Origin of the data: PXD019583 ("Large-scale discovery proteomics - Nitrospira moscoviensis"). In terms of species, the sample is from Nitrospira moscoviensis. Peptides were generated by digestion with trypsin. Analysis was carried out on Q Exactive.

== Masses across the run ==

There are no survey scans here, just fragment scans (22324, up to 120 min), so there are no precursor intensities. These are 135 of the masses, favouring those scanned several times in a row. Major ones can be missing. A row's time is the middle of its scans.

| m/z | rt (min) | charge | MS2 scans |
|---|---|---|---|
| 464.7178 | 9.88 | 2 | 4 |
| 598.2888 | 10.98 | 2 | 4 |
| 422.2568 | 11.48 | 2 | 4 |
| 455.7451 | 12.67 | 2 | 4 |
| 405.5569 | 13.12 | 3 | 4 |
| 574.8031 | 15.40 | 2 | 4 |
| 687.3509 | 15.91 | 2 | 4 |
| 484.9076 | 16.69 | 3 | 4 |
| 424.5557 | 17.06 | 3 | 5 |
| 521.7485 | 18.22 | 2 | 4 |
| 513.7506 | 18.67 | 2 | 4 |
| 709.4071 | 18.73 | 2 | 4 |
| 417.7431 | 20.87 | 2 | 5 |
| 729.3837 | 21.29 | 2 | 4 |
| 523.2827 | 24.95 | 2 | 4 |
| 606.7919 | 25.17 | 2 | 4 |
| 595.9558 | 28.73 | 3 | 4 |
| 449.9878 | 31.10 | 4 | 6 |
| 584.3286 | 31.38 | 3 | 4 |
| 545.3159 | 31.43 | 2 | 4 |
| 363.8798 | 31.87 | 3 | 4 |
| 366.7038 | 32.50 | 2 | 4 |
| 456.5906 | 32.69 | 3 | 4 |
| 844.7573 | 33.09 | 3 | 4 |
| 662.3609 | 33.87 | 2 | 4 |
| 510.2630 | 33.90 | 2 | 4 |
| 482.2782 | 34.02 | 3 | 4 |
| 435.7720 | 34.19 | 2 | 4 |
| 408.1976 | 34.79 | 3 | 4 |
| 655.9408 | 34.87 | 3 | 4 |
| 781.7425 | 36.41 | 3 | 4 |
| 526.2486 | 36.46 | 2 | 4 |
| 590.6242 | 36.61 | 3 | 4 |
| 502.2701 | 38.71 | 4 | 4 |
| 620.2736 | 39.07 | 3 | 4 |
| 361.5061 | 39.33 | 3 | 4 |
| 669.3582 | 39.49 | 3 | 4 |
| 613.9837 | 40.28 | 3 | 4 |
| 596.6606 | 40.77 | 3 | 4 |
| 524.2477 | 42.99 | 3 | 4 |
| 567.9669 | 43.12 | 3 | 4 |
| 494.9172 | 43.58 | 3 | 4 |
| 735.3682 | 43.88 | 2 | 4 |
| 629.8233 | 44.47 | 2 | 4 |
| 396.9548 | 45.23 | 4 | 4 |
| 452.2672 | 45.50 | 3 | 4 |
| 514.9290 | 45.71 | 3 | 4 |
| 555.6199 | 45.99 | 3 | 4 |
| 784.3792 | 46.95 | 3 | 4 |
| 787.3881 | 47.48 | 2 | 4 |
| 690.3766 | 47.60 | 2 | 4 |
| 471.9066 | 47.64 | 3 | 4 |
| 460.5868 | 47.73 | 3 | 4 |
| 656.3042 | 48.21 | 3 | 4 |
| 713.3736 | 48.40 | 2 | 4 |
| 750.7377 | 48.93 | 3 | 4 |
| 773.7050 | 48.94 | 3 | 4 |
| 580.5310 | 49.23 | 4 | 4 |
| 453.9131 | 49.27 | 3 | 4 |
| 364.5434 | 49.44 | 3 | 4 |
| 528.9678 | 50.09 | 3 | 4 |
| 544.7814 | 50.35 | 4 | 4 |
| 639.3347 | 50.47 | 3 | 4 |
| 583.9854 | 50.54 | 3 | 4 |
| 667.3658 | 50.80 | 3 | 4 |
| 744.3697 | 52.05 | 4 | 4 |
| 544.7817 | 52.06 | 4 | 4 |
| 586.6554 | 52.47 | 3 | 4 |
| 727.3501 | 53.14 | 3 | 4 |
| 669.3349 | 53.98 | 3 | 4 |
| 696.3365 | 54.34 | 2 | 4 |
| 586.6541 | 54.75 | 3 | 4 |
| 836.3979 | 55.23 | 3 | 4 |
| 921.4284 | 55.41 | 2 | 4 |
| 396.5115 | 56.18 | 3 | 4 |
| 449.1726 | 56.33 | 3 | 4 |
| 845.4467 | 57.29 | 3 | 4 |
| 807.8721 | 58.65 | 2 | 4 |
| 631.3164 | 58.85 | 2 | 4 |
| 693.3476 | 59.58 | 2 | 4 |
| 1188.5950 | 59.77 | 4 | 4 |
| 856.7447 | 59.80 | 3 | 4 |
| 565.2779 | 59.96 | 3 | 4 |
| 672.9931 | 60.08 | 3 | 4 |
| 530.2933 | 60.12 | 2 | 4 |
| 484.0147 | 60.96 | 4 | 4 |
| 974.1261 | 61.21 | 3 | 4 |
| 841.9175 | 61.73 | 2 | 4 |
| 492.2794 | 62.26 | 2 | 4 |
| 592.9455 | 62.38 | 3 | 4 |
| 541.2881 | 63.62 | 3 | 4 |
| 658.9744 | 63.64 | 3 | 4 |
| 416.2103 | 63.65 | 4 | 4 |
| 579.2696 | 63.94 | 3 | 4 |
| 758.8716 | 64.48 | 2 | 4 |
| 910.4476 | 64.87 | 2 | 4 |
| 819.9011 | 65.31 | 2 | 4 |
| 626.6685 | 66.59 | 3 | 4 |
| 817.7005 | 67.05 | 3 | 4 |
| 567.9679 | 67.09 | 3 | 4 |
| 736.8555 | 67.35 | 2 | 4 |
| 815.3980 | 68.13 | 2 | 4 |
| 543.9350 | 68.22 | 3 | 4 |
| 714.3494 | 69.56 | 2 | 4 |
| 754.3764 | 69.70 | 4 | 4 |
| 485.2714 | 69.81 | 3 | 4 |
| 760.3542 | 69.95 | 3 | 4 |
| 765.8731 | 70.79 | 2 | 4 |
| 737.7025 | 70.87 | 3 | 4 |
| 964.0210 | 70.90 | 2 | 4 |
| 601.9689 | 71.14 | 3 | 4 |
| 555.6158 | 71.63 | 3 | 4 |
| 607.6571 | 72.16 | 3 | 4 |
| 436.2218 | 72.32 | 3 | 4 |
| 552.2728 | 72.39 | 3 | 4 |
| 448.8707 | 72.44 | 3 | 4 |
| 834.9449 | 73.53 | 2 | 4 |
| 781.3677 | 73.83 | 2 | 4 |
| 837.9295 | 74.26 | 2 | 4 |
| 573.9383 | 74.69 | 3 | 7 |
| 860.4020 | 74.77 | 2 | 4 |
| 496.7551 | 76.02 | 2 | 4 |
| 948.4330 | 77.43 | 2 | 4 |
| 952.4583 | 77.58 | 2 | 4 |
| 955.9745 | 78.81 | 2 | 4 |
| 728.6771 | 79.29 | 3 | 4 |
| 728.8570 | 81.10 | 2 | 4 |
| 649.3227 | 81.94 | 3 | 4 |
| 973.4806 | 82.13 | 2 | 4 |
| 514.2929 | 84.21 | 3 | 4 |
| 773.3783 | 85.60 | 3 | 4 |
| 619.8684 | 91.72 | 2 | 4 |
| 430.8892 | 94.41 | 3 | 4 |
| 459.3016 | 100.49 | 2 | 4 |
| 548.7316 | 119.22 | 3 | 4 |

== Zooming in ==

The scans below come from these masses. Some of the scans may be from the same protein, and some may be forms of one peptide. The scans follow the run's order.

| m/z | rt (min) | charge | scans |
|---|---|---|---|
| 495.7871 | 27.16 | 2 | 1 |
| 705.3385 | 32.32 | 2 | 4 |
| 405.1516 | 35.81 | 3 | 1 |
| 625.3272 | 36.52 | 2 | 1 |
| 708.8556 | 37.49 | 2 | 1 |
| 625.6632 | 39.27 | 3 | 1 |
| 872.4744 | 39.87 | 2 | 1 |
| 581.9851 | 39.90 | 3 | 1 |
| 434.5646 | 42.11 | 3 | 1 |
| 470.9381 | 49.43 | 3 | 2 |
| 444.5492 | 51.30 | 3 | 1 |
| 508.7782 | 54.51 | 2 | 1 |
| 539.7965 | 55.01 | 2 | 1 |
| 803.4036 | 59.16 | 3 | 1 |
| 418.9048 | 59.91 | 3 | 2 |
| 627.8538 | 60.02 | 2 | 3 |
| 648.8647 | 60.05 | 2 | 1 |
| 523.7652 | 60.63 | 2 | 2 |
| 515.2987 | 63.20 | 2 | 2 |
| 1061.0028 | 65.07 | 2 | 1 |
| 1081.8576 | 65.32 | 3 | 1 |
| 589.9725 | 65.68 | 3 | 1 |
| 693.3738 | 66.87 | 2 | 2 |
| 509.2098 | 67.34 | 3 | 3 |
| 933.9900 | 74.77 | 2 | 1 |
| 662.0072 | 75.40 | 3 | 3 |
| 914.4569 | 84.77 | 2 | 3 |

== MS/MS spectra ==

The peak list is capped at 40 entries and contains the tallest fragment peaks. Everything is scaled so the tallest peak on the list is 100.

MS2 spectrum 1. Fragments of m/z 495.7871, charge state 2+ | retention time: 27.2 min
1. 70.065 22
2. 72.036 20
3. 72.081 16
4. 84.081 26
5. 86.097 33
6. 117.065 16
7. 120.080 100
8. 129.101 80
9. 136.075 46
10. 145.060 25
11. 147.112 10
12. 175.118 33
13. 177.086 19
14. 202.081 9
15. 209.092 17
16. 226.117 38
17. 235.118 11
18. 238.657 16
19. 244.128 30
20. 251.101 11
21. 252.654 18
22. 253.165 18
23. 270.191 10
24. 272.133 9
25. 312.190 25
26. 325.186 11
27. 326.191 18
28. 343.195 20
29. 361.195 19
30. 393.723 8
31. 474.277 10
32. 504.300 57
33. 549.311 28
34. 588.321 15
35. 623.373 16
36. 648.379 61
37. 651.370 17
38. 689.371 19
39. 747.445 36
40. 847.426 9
Candidates, best first:
1) DKVVFINR, 99%
Labelled peaks: 175.118 -> y1; 549.311 -> y4; 648.379 -> y5; 747.445 -> y6; 244.128 -> b2; 343.195 -> b3; 272.133 -> y2-NH3; 226.117 -> b2-H2O; 325.186 -> b3-H2O; 72.081 -> immonium V; 84.081 -> immonium K-NH3; 86.097 -> immonium L/I; 120.080 -> immonium F

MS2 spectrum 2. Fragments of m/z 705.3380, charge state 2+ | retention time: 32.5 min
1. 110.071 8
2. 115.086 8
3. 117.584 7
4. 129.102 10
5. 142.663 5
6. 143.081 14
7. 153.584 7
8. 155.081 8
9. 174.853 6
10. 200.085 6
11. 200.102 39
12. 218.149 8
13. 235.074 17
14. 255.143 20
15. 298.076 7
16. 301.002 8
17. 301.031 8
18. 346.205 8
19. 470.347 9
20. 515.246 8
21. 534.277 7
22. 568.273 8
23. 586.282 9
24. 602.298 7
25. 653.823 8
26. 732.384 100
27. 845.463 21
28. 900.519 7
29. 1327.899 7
Candidates, best first:
1) AAGMSM[+15.9949]IPTSTGAAK, 80%
2) AAGM[+15.9949]SMIPTSTGAAK, 5%
Labelled peaks (first sequence): 218.149 -> y2; 346.205 -> y4; 534.277 -> y6; 732.384 -> y8; 845.463 -> y9; 143.081 -> b2; 200.102 -> b3; 129.102 -> y1-H2O; 115.086 -> a2; 235.074 -> int(SM[+15.9949]); 515.246 -> int(PTSTGA)

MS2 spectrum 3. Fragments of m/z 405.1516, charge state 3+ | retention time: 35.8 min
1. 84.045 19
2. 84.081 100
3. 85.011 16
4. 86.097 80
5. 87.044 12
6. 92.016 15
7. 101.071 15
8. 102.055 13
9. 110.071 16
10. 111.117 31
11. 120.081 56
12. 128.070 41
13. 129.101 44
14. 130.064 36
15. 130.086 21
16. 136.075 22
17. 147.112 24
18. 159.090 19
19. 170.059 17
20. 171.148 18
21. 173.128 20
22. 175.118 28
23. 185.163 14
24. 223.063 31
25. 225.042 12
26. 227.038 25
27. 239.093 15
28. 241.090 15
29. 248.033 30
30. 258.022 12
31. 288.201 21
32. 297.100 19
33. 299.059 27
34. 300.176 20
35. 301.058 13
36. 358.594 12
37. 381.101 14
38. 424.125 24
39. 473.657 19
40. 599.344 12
Candidates, best first: unidentified

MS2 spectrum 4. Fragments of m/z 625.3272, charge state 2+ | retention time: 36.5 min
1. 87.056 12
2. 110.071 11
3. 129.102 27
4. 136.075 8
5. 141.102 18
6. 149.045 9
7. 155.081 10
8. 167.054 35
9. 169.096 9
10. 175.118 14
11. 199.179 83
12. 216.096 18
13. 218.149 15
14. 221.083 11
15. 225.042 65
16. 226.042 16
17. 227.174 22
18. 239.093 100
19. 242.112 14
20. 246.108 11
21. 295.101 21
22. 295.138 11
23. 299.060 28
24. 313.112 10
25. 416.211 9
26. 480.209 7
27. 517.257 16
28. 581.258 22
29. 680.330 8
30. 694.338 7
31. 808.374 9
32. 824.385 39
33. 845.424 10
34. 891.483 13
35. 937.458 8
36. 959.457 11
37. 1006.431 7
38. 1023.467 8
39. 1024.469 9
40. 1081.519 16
Candidates, best first:
1) LLNTNITM[+15.9949]DAK, 90%
Labelled peaks: 218.149 -> y2; 480.209 -> y4; 581.258 -> y5; 694.338 -> y6; 808.374 -> y7; 1023.467 -> y9; 227.174 -> b2; 129.102 -> y1-H2O; 416.211 -> y4-CH4SO; 517.257 -> y5-CH4SO; 1006.431 -> y9-NH3; 199.179 -> a2; 87.056 -> immonium N; 1024.469 -> y9 iso1

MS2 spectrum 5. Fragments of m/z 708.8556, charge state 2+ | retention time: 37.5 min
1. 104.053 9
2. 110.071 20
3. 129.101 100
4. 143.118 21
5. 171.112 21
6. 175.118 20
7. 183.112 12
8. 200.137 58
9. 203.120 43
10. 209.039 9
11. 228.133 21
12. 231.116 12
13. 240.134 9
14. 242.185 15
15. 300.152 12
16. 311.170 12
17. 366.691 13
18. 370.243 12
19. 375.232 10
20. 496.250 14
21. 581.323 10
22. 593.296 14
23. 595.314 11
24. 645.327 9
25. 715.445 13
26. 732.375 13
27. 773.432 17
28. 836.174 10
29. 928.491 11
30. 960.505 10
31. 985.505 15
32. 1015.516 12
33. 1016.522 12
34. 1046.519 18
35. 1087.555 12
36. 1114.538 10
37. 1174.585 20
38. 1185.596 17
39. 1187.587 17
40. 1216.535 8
Candidates, best first:
1) MVAEGPVHVTYGR via the M+1 peak, 99%
Labelled peaks: 175.118 -> y1; 496.250 -> y4; 595.314 -> y5; 732.375 -> y6; 366.691 -> y6^2; 928.491 -> y8; 985.505 -> y9; 1185.596 -> y11; 593.296 -> y11^2; 231.116 -> b2; 203.120 -> a2; 300.152 -> int(VAE); 104.053 -> immonium M; 110.071 -> immonium H

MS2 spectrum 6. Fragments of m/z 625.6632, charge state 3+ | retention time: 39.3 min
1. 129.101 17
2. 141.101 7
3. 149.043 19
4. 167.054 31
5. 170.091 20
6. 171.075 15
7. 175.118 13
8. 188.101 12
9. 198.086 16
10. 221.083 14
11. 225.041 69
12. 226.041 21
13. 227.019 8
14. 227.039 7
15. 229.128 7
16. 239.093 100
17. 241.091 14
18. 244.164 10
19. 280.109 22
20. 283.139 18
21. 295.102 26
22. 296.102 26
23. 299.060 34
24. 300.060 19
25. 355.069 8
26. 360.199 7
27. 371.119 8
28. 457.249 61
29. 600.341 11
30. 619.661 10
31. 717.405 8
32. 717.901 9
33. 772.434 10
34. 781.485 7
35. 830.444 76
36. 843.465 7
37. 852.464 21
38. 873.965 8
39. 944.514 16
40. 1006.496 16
Candidates, best first:
1) QSPESRPGIAPANLPGAGR, 90%
Labelled peaks: 175.118 -> y1; 360.199 -> y4; 457.249 -> y5; 229.128 -> y5^2; 852.464 -> y9; 717.405 -> y15^2; 830.444 -> y17^2; 873.965 -> y18^2; 198.086 -> b2-H2O; 1006.496 -> b10-NH3; 188.101 -> a2; 619.661 -> prec-H2O^3; 283.139 -> int(PAN); 717.901 -> y15^2 iso1

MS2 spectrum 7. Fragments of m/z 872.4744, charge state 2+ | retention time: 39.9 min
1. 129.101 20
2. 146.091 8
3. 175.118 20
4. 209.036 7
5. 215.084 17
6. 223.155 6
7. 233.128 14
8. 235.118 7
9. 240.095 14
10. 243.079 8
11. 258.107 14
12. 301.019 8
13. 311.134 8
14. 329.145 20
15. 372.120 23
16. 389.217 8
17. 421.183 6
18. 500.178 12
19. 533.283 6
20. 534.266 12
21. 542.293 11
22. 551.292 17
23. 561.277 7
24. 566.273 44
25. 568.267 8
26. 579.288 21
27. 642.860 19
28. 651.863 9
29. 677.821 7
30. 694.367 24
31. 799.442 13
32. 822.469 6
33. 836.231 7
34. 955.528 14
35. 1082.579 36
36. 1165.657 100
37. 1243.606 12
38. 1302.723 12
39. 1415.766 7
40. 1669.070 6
Candidates, best first:
1) EAQLHPIGVAGTQPAVR, 85%
2) other, 15%
Labelled peaks: 175.118 -> y1; 799.442 -> y8; 955.528 -> y10; 1165.657 -> y12; 1302.723 -> y13; 651.863 -> y13^2; 329.145 -> b3; 579.288 -> b5; 642.860 -> y13-H2O^2; 311.134 -> b3-H2O; 561.277 -> b5-H2O; 551.292 -> a5

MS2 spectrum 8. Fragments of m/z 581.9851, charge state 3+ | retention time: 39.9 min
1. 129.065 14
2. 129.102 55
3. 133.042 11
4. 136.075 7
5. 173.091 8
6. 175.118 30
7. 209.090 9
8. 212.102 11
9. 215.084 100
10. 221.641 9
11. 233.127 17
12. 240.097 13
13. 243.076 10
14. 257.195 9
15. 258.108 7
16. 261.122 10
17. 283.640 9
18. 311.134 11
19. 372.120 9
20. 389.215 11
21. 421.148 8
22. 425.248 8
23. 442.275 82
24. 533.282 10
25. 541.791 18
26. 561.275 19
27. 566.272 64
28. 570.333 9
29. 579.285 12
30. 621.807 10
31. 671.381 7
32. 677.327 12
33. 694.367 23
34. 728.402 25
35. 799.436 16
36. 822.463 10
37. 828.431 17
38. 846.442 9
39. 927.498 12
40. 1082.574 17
Same neutral mass as scan 7, at another charge and at about the same time. The peaks in common include scan 7's b5, y1 and y8.
Candidates, best first:
1) EAQLHPIGVAGTQPAVR, 95%
Labelled peaks: 175.118 -> y1; 442.275 -> y4; 221.641 -> y4^2; 570.333 -> y5; 671.381 -> y6; 728.402 -> y7; 799.436 -> y8; 579.285 -> b5; 846.442 -> b8; 425.248 -> y4-NH3; 311.134 -> b3-H2O; 561.275 -> b5-H2O; 828.431 -> b8-H2O; 927.498 -> b9-H2O; 173.091 -> a2

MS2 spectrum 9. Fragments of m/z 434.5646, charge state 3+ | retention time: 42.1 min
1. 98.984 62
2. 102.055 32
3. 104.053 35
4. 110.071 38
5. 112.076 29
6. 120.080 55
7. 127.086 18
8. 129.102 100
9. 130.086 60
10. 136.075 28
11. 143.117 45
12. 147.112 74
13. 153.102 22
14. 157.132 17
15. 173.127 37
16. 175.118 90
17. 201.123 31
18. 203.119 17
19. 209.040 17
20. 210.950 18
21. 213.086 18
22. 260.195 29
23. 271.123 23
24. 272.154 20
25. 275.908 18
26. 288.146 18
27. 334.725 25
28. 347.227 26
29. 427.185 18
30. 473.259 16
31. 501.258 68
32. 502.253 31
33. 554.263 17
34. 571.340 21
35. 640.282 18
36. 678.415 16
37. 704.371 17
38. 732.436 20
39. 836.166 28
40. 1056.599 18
Candidates, best first:
1) MRVNPDELSLK, 99%
Labelled peaks: 147.112 -> y1; 260.195 -> y2; 347.227 -> y3; 704.371 -> y6; 288.146 -> b2; 501.258 -> b4; 129.102 -> y1-H2O; 130.086 -> y1-NH3; 571.340 -> y5-H2O; 271.123 -> b2-NH3; 473.259 -> a4; 102.055 -> immonium E; 104.053 -> immonium M

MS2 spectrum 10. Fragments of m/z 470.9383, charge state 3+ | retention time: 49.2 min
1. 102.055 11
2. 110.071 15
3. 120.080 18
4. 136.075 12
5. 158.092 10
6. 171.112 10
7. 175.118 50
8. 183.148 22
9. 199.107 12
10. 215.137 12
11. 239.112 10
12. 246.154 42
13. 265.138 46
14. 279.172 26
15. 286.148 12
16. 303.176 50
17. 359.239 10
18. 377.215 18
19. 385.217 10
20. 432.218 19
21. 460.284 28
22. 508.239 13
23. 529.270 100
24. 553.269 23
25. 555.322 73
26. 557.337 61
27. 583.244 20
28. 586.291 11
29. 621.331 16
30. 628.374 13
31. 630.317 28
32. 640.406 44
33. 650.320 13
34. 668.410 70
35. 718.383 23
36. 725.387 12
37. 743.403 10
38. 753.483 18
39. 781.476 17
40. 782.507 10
Candidates, best first:
1) REVLGLLTPEQR, 99%
Labelled peaks: 175.118 -> y1; 303.176 -> y2; 432.218 -> y3; 529.270 -> y4; 265.138 -> y4^2; 630.317 -> y5; 743.403 -> y6; 286.148 -> b2; 385.217 -> b3; 555.322 -> b5; 668.410 -> b6; 158.092 -> y1-NH3; 725.387 -> y6-H2O; 640.406 -> a6; 171.112 -> int(LG); 199.107 -> int(TP); 215.137 -> int(LT); 102.055 -> immonium E

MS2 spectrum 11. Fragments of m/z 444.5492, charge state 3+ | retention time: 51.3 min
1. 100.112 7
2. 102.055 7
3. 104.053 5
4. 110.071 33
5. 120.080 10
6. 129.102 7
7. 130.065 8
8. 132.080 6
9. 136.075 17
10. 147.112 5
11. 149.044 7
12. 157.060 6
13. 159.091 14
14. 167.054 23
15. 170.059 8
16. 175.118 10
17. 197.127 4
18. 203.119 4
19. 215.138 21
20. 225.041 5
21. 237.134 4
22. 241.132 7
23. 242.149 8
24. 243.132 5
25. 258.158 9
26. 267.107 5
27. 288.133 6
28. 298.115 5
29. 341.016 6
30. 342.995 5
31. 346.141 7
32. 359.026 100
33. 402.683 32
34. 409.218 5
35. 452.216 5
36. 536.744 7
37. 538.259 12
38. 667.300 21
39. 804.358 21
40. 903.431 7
Candidates, best first:
1) LEWVHEEFSR, 99%
Labelled peaks: 175.118 -> y1; 409.218 -> y3; 538.259 -> y4; 667.300 -> y5; 804.358 -> y6; 402.683 -> y6^2; 903.431 -> y7; 452.216 -> y7^2; 243.132 -> b2; 536.744 -> y8-NH3^2; 215.138 -> a2; 237.134 -> int(VH); 267.107 -> int(HE); 102.055 -> immonium E; 110.071 -> immonium H; 120.080 -> immonium F; 159.091 -> immonium W

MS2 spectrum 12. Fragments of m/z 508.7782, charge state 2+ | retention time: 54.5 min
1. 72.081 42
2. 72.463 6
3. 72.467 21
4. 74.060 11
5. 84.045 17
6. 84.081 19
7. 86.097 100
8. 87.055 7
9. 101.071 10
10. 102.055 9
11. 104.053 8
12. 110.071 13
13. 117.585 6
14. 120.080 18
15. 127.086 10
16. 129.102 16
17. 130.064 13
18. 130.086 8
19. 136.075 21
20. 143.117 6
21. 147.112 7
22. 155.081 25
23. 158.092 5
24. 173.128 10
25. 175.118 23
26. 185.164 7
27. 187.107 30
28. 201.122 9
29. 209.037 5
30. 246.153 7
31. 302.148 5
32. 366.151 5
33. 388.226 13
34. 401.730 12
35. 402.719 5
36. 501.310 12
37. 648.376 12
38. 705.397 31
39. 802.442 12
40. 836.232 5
Candidates, best first:
1) DVPGFIVNR, 99%
Labelled peaks: 175.118 -> y1; 388.226 -> y3; 501.310 -> y4; 648.376 -> y5; 705.397 -> y6; 802.442 -> y7; 401.730 -> y7^2; 158.092 -> y1-NH3; 187.107 -> a2; 127.086 -> int(PG-CO); 155.081 -> int(PG); 302.148 -> int(PGF); 72.081 -> immonium V; 86.097 -> immonium L/I; 87.055 -> immonium N; 120.080 -> immonium F

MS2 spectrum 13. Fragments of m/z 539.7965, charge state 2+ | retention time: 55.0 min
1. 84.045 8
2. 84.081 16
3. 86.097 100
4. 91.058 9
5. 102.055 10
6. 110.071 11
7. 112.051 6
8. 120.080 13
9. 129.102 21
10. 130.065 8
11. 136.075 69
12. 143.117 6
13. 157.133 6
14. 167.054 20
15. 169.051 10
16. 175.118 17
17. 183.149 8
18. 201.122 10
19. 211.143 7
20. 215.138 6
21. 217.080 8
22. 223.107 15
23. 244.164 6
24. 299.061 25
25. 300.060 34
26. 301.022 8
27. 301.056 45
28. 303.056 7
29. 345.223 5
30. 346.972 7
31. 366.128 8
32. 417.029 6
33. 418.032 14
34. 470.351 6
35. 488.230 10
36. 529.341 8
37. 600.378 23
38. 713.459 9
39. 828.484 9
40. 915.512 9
Candidates, best first:
1) YSDIAALGIR, 99%
Labelled peaks: 175.118 -> y1; 345.223 -> y3; 529.341 -> y5; 600.378 -> y6; 713.459 -> y7; 828.484 -> y8; 915.512 -> y9; 366.128 -> b3; 223.107 -> a2; 86.097 -> immonium L/I; 136.075 -> immonium Y

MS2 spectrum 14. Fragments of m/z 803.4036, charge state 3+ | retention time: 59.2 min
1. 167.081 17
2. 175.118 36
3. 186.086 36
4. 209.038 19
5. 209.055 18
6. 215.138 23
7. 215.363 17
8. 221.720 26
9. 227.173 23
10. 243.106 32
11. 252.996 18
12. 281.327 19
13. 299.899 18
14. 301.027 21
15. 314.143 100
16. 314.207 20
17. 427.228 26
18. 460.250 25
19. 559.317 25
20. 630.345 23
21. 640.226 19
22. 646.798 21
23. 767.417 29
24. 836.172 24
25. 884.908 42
Candidates, best first:
1) ANQLLVEIDHTDYQHAVNQAK via the M+1 peak, 90%
Labelled peaks: 460.250 -> y4; 559.317 -> y5; 630.345 -> y6; 767.417 -> y7; 884.908 -> y15^2; 186.086 -> b2; 314.143 -> b3; 427.228 -> b4; 227.173 -> int(LL); 243.106 -> int(NQ)

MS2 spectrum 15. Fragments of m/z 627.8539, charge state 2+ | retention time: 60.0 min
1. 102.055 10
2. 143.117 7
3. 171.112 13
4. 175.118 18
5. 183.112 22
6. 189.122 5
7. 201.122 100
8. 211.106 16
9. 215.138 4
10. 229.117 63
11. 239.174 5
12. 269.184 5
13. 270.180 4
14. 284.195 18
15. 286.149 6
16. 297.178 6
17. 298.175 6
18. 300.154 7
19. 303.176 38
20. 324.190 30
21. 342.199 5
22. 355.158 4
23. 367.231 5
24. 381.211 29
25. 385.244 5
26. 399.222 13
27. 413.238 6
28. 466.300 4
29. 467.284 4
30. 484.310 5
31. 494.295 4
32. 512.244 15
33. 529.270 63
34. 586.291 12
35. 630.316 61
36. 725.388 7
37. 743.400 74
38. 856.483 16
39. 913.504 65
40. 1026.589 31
Relative to scan 10, this peptide measures about 156.10 Da lighter. Recurring here: that scan's y1, y2, y4, y5 and y6. Shifted by that mass: that scan's b3 to 229.117 (b2 here), b5 to 399.222 (b4 here).
Candidates, best first:
1) EVLGLLTPEQR, 99%
Labelled peaks: 175.118 -> y1; 303.176 -> y2; 529.270 -> y4; 630.316 -> y5; 743.400 -> y6; 856.483 -> y7; 913.504 -> y8; 1026.589 -> y9; 229.117 -> b2; 342.199 -> b3; 399.222 -> b4; 286.149 -> y2-NH3; 512.244 -> y4-NH3; 725.388 -> y6-H2O; 211.106 -> b2-H2O; 324.190 -> b3-H2O; 381.211 -> b4-H2O; 494.295 -> b5-H2O; 102.055 -> a1; 201.122 -> a2; 143.117 -> int(LG-CO); 171.112 -> int(LG); 215.138 -> int(LT); 270.180 -> int(VLG); 284.195 -> int(LGL); 355.158 -> int(PEQ); 385.244 -> int(GLLT)

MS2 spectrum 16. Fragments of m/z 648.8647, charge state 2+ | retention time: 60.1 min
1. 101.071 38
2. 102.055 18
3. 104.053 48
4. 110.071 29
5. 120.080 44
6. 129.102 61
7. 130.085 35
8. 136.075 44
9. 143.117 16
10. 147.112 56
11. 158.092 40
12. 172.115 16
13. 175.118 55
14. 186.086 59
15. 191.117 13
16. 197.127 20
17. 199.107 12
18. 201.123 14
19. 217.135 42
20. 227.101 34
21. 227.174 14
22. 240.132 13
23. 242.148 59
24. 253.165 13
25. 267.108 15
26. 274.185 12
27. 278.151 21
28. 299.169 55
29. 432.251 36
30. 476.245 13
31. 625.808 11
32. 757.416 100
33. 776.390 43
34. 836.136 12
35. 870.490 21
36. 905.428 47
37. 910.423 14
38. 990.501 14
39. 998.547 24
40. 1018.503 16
Candidates, best first:
1) NAIQIPIDAVSR, 99%
Labelled peaks: 175.118 -> y1; 432.251 -> y4; 757.416 -> y7; 870.490 -> y8; 998.547 -> y9; 186.086 -> b2; 299.169 -> b3; 158.092 -> a2; 101.071 -> immonium Q

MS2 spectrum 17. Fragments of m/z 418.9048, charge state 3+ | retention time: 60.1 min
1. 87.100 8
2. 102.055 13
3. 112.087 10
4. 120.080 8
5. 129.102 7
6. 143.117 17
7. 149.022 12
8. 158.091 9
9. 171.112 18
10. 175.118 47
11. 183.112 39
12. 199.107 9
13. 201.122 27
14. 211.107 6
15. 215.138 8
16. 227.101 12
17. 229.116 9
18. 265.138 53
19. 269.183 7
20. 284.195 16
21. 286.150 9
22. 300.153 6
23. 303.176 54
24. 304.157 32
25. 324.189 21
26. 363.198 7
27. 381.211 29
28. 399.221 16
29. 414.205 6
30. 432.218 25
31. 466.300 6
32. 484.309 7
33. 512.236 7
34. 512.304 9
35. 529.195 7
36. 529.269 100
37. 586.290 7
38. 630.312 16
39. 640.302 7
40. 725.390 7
Same neutral mass as scan 15, at another charge and at about the same time. Recurring here: that scan's b2, b4, y1, y2, y4 and y5.
Candidates, best first:
1) EVLGLLTPEQR, 99%
Labelled peaks: 175.118 -> y1; 303.176 -> y2; 432.218 -> y3; 529.269 -> y4; 265.138 -> y4^2; 630.312 -> y5; 229.116 -> b2; 399.221 -> b4; 512.304 -> b5; 158.091 -> y1-NH3; 286.150 -> y2-NH3; 414.205 -> y3-H2O; 725.390 -> y6-H2O; 363.198 -> y6-H2O^2; 211.107 -> b2-H2O; 324.189 -> b3-H2O; 381.211 -> b4-H2O; 102.055 -> a1; 201.122 -> a2; 484.309 -> a5; 143.117 -> int(LG-CO); 171.112 -> int(LG); 199.107 -> int(TP); 215.138 -> int(LT); 227.101 -> int(PE); 284.195 -> int(LGL); 112.087 -> immonium R-NH3

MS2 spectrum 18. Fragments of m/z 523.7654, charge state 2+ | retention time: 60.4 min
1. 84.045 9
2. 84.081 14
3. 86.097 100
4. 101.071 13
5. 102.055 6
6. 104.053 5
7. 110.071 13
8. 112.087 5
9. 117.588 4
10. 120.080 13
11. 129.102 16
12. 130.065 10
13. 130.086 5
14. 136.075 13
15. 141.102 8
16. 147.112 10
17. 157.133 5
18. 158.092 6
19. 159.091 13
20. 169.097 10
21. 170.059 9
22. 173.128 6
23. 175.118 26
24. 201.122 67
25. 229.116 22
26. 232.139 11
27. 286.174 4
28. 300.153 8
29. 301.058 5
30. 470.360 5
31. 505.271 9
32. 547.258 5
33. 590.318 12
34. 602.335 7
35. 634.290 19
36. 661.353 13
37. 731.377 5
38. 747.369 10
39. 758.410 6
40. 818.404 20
Candidates, best first:
1) DIALSWEGR, 99%
Labelled peaks: 175.118 -> y1; 232.139 -> y2; 547.258 -> y4; 634.290 -> y5; 747.369 -> y6; 818.404 -> y7; 229.116 -> b2; 300.153 -> b3; 158.092 -> y1-NH3; 201.122 -> a2; 84.045 -> immonium E-H2O; 86.097 -> immonium L/I; 102.055 -> immonium E; 112.087 -> immonium R-NH3; 159.091 -> immonium W

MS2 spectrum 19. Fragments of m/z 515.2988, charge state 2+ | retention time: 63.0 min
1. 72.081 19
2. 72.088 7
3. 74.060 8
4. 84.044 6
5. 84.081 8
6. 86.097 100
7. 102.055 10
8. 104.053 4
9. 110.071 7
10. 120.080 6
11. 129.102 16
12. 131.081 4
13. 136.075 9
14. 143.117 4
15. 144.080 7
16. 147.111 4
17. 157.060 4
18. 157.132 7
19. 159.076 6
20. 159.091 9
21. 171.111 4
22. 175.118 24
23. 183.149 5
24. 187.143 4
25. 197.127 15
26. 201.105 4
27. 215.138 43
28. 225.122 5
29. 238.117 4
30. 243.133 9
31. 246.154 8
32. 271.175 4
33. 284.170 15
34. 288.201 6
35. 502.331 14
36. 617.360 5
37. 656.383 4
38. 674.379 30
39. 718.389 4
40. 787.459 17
Candidates, best first:
1) ELLGDTLLR, 99%
Labelled peaks: 175.118 -> y1; 288.201 -> y2; 502.331 -> y4; 617.360 -> y5; 674.379 -> y6; 787.459 -> y7; 243.133 -> b2; 271.175 -> y2-NH3; 225.122 -> b2-H2O; 102.055 -> a1; 215.138 -> a2; 143.117 -> int(LG-CO); 171.111 -> int(LG); 74.060 -> immonium T; 84.044 -> immonium E-H2O; 86.097 -> immonium L/I

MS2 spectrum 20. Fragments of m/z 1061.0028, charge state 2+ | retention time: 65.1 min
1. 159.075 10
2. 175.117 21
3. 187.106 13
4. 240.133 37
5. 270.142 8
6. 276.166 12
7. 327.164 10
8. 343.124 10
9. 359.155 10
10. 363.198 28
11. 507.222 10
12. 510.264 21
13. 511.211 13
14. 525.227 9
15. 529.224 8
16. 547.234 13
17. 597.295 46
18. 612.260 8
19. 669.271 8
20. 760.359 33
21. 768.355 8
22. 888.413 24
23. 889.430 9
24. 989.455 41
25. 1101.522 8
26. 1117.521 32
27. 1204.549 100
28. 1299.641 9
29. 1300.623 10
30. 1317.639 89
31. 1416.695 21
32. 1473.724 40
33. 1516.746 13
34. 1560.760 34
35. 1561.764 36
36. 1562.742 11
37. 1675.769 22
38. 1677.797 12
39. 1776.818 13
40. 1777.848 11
Candidates, best first:
1) GTVSTDSGVLSQTQYSFSTR, 99%
Labelled peaks: 175.117 -> y1; 276.166 -> y2; 363.198 -> y3; 510.264 -> y4; 597.295 -> y5; 760.359 -> y6; 888.413 -> y7; 989.455 -> y8; 1117.521 -> y9; 1204.549 -> y10; 1317.639 -> y11; 1416.695 -> y12; 1473.724 -> y13; 1560.760 -> y14; 1675.769 -> y15; 1776.818 -> y16; 159.075 -> b2; 1299.641 -> y11-H2O; 1300.623 -> y11-NH3; 240.133 -> b3-H2O; 327.164 -> b4-H2O; 187.106 -> int(VS); 359.155 -> int(DSGV); 1561.764 -> y14 iso1

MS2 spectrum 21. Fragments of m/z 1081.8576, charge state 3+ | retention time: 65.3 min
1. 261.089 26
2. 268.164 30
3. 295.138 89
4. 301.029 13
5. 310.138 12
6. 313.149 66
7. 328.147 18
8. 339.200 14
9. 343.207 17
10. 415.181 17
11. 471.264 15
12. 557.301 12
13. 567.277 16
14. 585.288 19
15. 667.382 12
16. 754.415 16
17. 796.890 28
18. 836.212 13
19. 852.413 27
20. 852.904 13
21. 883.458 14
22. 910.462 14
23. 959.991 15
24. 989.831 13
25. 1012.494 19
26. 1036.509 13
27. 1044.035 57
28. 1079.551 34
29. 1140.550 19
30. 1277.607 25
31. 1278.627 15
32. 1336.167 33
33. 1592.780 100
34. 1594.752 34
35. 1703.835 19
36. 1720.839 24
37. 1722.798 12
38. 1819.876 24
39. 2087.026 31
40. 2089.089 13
Candidates, best first:
1) MEPSQPTESVAPAVVQPAFHQEESPVGAPAR, 99%
Labelled peaks: 343.207 -> y3; 471.264 -> y5; 667.382 -> y7; 754.415 -> y8; 883.458 -> y9; 1012.494 -> y10; 1140.550 -> y11; 1277.607 -> y12; 1592.780 -> y15; 796.890 -> y15^2; 1720.839 -> y16; 910.462 -> y17^2; 959.991 -> y18^2; 2087.026 -> y20; 1044.035 -> y20^2; 1079.551 -> y21^2; 1336.167 -> y26^2; 261.089 -> b2; 1819.876 -> b18; 1703.835 -> y16-NH3; 852.413 -> y16-NH3^2; 1278.627 -> y25-H2O^2; 268.164 -> int(VAP); 295.138 -> int(PSQ-H2O); 310.138 -> int(PTE-H2O); 313.149 -> int(PSQ); 328.147 -> int(PTE); 339.200 -> int(VAPA); 415.181 -> int(PTES); 585.288 -> int(PTESVA)

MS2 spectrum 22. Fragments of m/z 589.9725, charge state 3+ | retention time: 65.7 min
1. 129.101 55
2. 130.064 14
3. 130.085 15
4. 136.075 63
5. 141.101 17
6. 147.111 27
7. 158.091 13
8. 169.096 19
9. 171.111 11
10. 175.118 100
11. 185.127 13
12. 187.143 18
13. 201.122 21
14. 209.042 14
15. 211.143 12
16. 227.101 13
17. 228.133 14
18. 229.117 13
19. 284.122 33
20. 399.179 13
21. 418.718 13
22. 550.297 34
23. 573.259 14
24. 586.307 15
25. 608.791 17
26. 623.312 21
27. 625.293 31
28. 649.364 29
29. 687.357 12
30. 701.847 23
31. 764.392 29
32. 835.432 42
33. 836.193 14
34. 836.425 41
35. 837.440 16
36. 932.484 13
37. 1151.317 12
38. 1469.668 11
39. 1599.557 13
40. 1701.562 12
Candidates, best first:
1) TSDLHAPLPADVFVER via the M+1 peak, 90%
Labelled peaks: 175.118 -> y1; 550.297 -> y4; 649.364 -> y5; 764.392 -> y6; 625.293 -> b6; 835.432 -> b8; 932.484 -> b9; 158.091 -> y1-NH3; 284.122 -> int(PAD)

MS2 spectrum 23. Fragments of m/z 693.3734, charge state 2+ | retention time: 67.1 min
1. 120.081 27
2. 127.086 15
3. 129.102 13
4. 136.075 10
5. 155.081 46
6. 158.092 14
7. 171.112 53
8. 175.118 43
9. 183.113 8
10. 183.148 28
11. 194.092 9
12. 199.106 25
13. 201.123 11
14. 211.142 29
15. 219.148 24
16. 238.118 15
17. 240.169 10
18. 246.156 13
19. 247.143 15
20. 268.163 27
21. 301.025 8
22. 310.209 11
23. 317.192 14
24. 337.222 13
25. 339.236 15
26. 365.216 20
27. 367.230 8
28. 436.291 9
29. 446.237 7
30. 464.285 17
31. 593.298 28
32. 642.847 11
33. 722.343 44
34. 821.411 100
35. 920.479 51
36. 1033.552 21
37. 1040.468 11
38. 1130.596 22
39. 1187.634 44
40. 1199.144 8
Candidates, best first:
1) TPGPLVVEFEAAR, 99%
Labelled peaks: 175.118 -> y1; 246.156 -> y2; 317.192 -> y3; 446.237 -> y4; 593.298 -> y5; 722.343 -> y6; 821.411 -> y7; 920.479 -> y8; 1033.552 -> y9; 1187.634 -> y11; 642.847 -> y12^2; 199.106 -> b2; 158.092 -> y1-NH3; 238.118 -> b3-H2O; 171.112 -> a2; 127.086 -> int(PG-CO); 155.081 -> int(PG); 183.148 -> int(PL-CO); 211.142 -> int(PL); 268.163 -> int(GPL); 310.209 -> int(PLV); 365.216 -> int(PGPL); 367.230 -> int(GPLV); 464.285 -> int(PGPLV); 120.081 -> immonium F

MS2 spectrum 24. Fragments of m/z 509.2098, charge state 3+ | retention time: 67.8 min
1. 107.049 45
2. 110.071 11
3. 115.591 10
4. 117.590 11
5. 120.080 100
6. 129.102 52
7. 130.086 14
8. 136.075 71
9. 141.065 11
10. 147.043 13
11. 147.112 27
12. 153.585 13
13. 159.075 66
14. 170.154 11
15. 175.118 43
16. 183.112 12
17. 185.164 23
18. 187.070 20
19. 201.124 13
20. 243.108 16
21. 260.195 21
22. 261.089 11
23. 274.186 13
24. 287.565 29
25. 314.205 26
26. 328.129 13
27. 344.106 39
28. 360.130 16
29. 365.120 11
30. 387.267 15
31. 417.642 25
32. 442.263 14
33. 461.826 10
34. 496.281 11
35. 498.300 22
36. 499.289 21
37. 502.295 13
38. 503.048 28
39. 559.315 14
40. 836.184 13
Candidates, best first: unknown

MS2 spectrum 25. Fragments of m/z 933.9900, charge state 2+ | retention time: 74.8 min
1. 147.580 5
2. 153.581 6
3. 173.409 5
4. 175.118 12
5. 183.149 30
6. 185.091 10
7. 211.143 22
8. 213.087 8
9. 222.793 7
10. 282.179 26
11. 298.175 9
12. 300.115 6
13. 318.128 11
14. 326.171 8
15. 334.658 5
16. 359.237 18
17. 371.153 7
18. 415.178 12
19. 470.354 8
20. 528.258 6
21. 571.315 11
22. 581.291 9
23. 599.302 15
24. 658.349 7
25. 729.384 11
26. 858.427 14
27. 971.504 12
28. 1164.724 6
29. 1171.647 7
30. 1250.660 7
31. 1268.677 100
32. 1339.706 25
Candidates, best first:
1) TTDPIAPSLIEASPDLAR, 99%
Labelled peaks: 175.118 -> y1; 359.237 -> y3; 571.315 -> y5; 658.349 -> y6; 729.384 -> y7; 858.427 -> y8; 971.504 -> y9; 1268.677 -> y12; 1339.706 -> y13; 318.128 -> b3; 415.178 -> b4; 528.258 -> b5; 599.302 -> b6; 1250.660 -> y12-H2O; 185.091 -> b2-H2O; 300.115 -> b3-H2O; 581.291 -> b6-H2O; 183.149 -> int(PI-CO); 211.143 -> int(PI); 213.087 -> int(DP); 282.179 -> int(PIA); 298.175 -> int(PSL); 326.171 -> int(DPI); 371.153 -> int(ASPD)

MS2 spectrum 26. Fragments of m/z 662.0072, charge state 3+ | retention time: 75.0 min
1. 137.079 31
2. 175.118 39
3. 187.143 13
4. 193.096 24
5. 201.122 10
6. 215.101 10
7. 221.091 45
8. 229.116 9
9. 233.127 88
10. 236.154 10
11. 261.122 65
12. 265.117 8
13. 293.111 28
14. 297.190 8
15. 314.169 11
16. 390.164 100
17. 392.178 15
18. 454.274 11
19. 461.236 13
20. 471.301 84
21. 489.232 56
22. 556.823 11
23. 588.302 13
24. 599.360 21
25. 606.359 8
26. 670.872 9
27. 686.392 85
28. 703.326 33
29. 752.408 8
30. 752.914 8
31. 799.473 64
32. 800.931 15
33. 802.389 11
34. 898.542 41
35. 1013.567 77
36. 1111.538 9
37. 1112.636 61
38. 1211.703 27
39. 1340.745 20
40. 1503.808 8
Candidates, best first:
1) YGYPYEVVDVLSQPAKR, 99%
Labelled peaks: 175.118 -> y1; 471.301 -> y4; 236.154 -> y4^2; 599.360 -> y5; 686.392 -> y6; 799.473 -> y7; 898.542 -> y8; 1013.567 -> y9; 1112.636 -> y10; 556.823 -> y10^2; 1211.703 -> y11; 606.359 -> y11^2; 1340.745 -> y12; 670.872 -> y12^2; 1503.808 -> y13; 752.408 -> y13^2; 800.931 -> y14^2; 221.091 -> b2; 454.274 -> y4-NH3; 193.096 -> a2; 201.122 -> int(LS); 215.101 -> int(VD); 229.116 -> int(EV); 233.127 -> int(YP-CO); 261.122 -> int(YP); 265.117 -> int(YE-CO); 293.111 -> int(YE); 297.190 -> int(PAK); 314.169 -> int(VVD); 390.164 -> int(PYE); 392.178 -> int(YEV); 489.232 -> int(PYEV); 588.302 -> int(PYEVV); 703.326 -> int(PYEVVD); 752.914 -> y13^2 iso1

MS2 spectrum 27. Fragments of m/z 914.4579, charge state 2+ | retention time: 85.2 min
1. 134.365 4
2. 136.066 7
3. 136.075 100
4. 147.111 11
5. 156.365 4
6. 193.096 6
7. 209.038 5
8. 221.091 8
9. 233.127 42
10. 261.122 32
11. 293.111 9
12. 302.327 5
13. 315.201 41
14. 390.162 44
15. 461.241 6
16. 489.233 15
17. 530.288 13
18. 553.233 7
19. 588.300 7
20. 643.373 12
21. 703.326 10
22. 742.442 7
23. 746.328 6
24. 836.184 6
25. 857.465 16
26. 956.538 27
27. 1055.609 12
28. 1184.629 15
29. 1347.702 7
Compared with scan 26, the neutral mass is about 156.10 Da lighter. Recurring here: scan 26's b2. Shifted by that mass: that scan's y4 to 315.201 (y3 here), y6 to 530.288 (y5 here), y7 to 643.373 (y6 here), y8 to 742.442 (y7 here), y9 to 857.465 (y8 here).
Candidates, best first:
1) YGYPYEVVDVLSQPAK, 99%
Labelled peaks: 147.111 -> y1; 315.201 -> y3; 530.288 -> y5; 643.373 -> y6; 742.442 -> y7; 857.465 -> y8; 956.538 -> y9; 1055.609 -> y10; 1184.629 -> y11; 1347.702 -> y12; 221.091 -> b2; 193.096 -> a2; 233.127 -> int(YP-CO); 261.122 -> int(YP); 293.111 -> int(YE); 390.162 -> int(PYE); 489.233 -> int(PYEV); 588.300 -> int(PYEVV); 703.326 -> int(PYEVVD); 136.075 -> immonium Y

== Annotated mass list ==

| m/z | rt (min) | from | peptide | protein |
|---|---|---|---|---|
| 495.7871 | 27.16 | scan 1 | DKVVFINR | rpsE |
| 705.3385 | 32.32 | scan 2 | AAGMSM[+15.9949]IPTSTGAAK (site uncertain) | gapA |
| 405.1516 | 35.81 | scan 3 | not assigned | - |
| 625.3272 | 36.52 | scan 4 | LLNTNITM[+15.9949]DAK | osmC |
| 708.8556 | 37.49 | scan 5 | MVAEGPVHVTYGR via the M+1 peak | Rhodanese domain-containing protein (A0A0K2GA36) |
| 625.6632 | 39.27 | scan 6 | QSPESRPGIAPANLPGAGR | LysM domain-containing protein (A0A0K2GFM2) |
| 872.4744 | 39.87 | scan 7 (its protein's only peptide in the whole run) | EAQLHPIGVAGTQPAVR | Polymer-forming cytoskeletal protein (A0A0K2G6Y0) (rests on one peptide) |
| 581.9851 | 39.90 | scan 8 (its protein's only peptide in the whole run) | EAQLHPIGVAGTQPAVR | Polymer-forming cytoskeletal protein (A0A0K2G6Y0) (rests on one peptide) |
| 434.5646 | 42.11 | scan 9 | MRVNPDELSLK | rpsE |
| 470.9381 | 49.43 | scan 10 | REVLGLLTPEQR | Periplasmic heavy metal sensor (A0A0K2GH25) |
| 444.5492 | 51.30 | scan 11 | LEWVHEEFSR | rnd |
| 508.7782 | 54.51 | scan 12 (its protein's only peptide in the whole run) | DVPGFIVNR | mmgB (rests on one peptide) |
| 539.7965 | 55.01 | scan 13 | YSDIAALGIR | Uncharacterized protein (A0A0K2G8J5) |
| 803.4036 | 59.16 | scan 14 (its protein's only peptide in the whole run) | ANQLLVEIDHTDYQHAVNQAK via the M+1 peak | Putative Acriflavine resistance protein acrA (A0A0K2G7T2) (rests on one peptide) |
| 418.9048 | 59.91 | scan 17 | EVLGLLTPEQR | Periplasmic heavy metal sensor (A0A0K2GH25) |
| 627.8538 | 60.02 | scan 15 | EVLGLLTPEQR | Periplasmic heavy metal sensor (A0A0K2GH25) |
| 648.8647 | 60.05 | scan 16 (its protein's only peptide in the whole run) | NAIQIPIDAVSR | Putative Acriflavine resistance protein acrA (A0A0K2G7T2) (rests on one peptide) |
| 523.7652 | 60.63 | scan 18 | DIALSWEGR | Rhodanese domain-containing protein (A0A0K2GA36) |
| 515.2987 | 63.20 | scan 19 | ELLGDTLLR | rnd |
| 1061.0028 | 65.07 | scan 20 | GTVSTDSGVLSQTQYSFSTR | osmC |
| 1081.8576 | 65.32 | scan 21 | MEPSQPTESVAPAVVQPAFHQEESPVGAPAR | LysM domain-containing protein (A0A0K2GFM2) |
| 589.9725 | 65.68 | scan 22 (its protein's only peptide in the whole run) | TSDLHAPLPADVFVER via the M+1 peak | pqqC (rests on one peptide) |
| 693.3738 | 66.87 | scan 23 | TPGPLVVEFEAAR | Rhodanese domain-containing protein (A0A0K2GA36) |
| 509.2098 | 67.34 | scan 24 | not assigned | - |
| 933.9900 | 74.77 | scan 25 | TTDPIAPSLIEASPDLAR | Uncharacterized protein (A0A0K2G8J5) |
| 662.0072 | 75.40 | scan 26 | YGYPYEVVDVLSQPAKR | grxD |
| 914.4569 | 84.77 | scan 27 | YGYPYEVVDVLSQPAK | grxD |

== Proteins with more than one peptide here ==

- Scans 1 and 9: 2 peptides of Small ribosomal subunit protein uS5 (rpsE, A0A0K2G9K2). These scans cover residues 1-19 of its 169 residues.
- Scans 4 and 20: 2 peptides of Osmotically inducible, stress-inducible membrane protein (osmC, A0A0K2GCW1). These scans cover residues 18-37 and 128-138 of its 141 residues.
- Scans 5, 18 and 23: 3 peptides of Rhodanese domain-containing protein (NITMOv2_1005, A0A0K2GA36). These scans cover residues 315-323 and 388-413 of its 933 residues.
- Scans 6 and 21: 2 peptides of LysM domain-containing protein (NITMOv2_3366, A0A0K2GFM2). These scans cover residues 145-163 and 171-201 of its 264 residues.
- Scans 10, 15 and 17: 2 peptides of Periplasmic heavy metal sensor (NITMOv2_3763, A0A0K2GH25). These scans cover residues 144-155 of its 210 residues.
- Scans 11 and 19: 2 peptides of Ribonuclease D (rnd, A0A0K2GC38). These scans cover residues 181-190 and 364-372 of its 396 residues.
- Scans 13 and 25: 2 peptides of Uncharacterized protein (NITMOv2_0830, A0A0K2G8J5). These scans cover residues 95-112 and 175-184 of its 395 residues.
- Scans 14 and 16: 2 peptides of Putative Acriflavine resistance protein acrA (NITMOv2_0595, A0A0K2G7T2). These scans cover residues 93-113 and 316-327 of its 395 residues.
- Scans 26 and 27: 2 peptides of Glutaredoxin (grxD, A0A0K2GHQ0). These scans cover residues 44-60 of its 107 residues.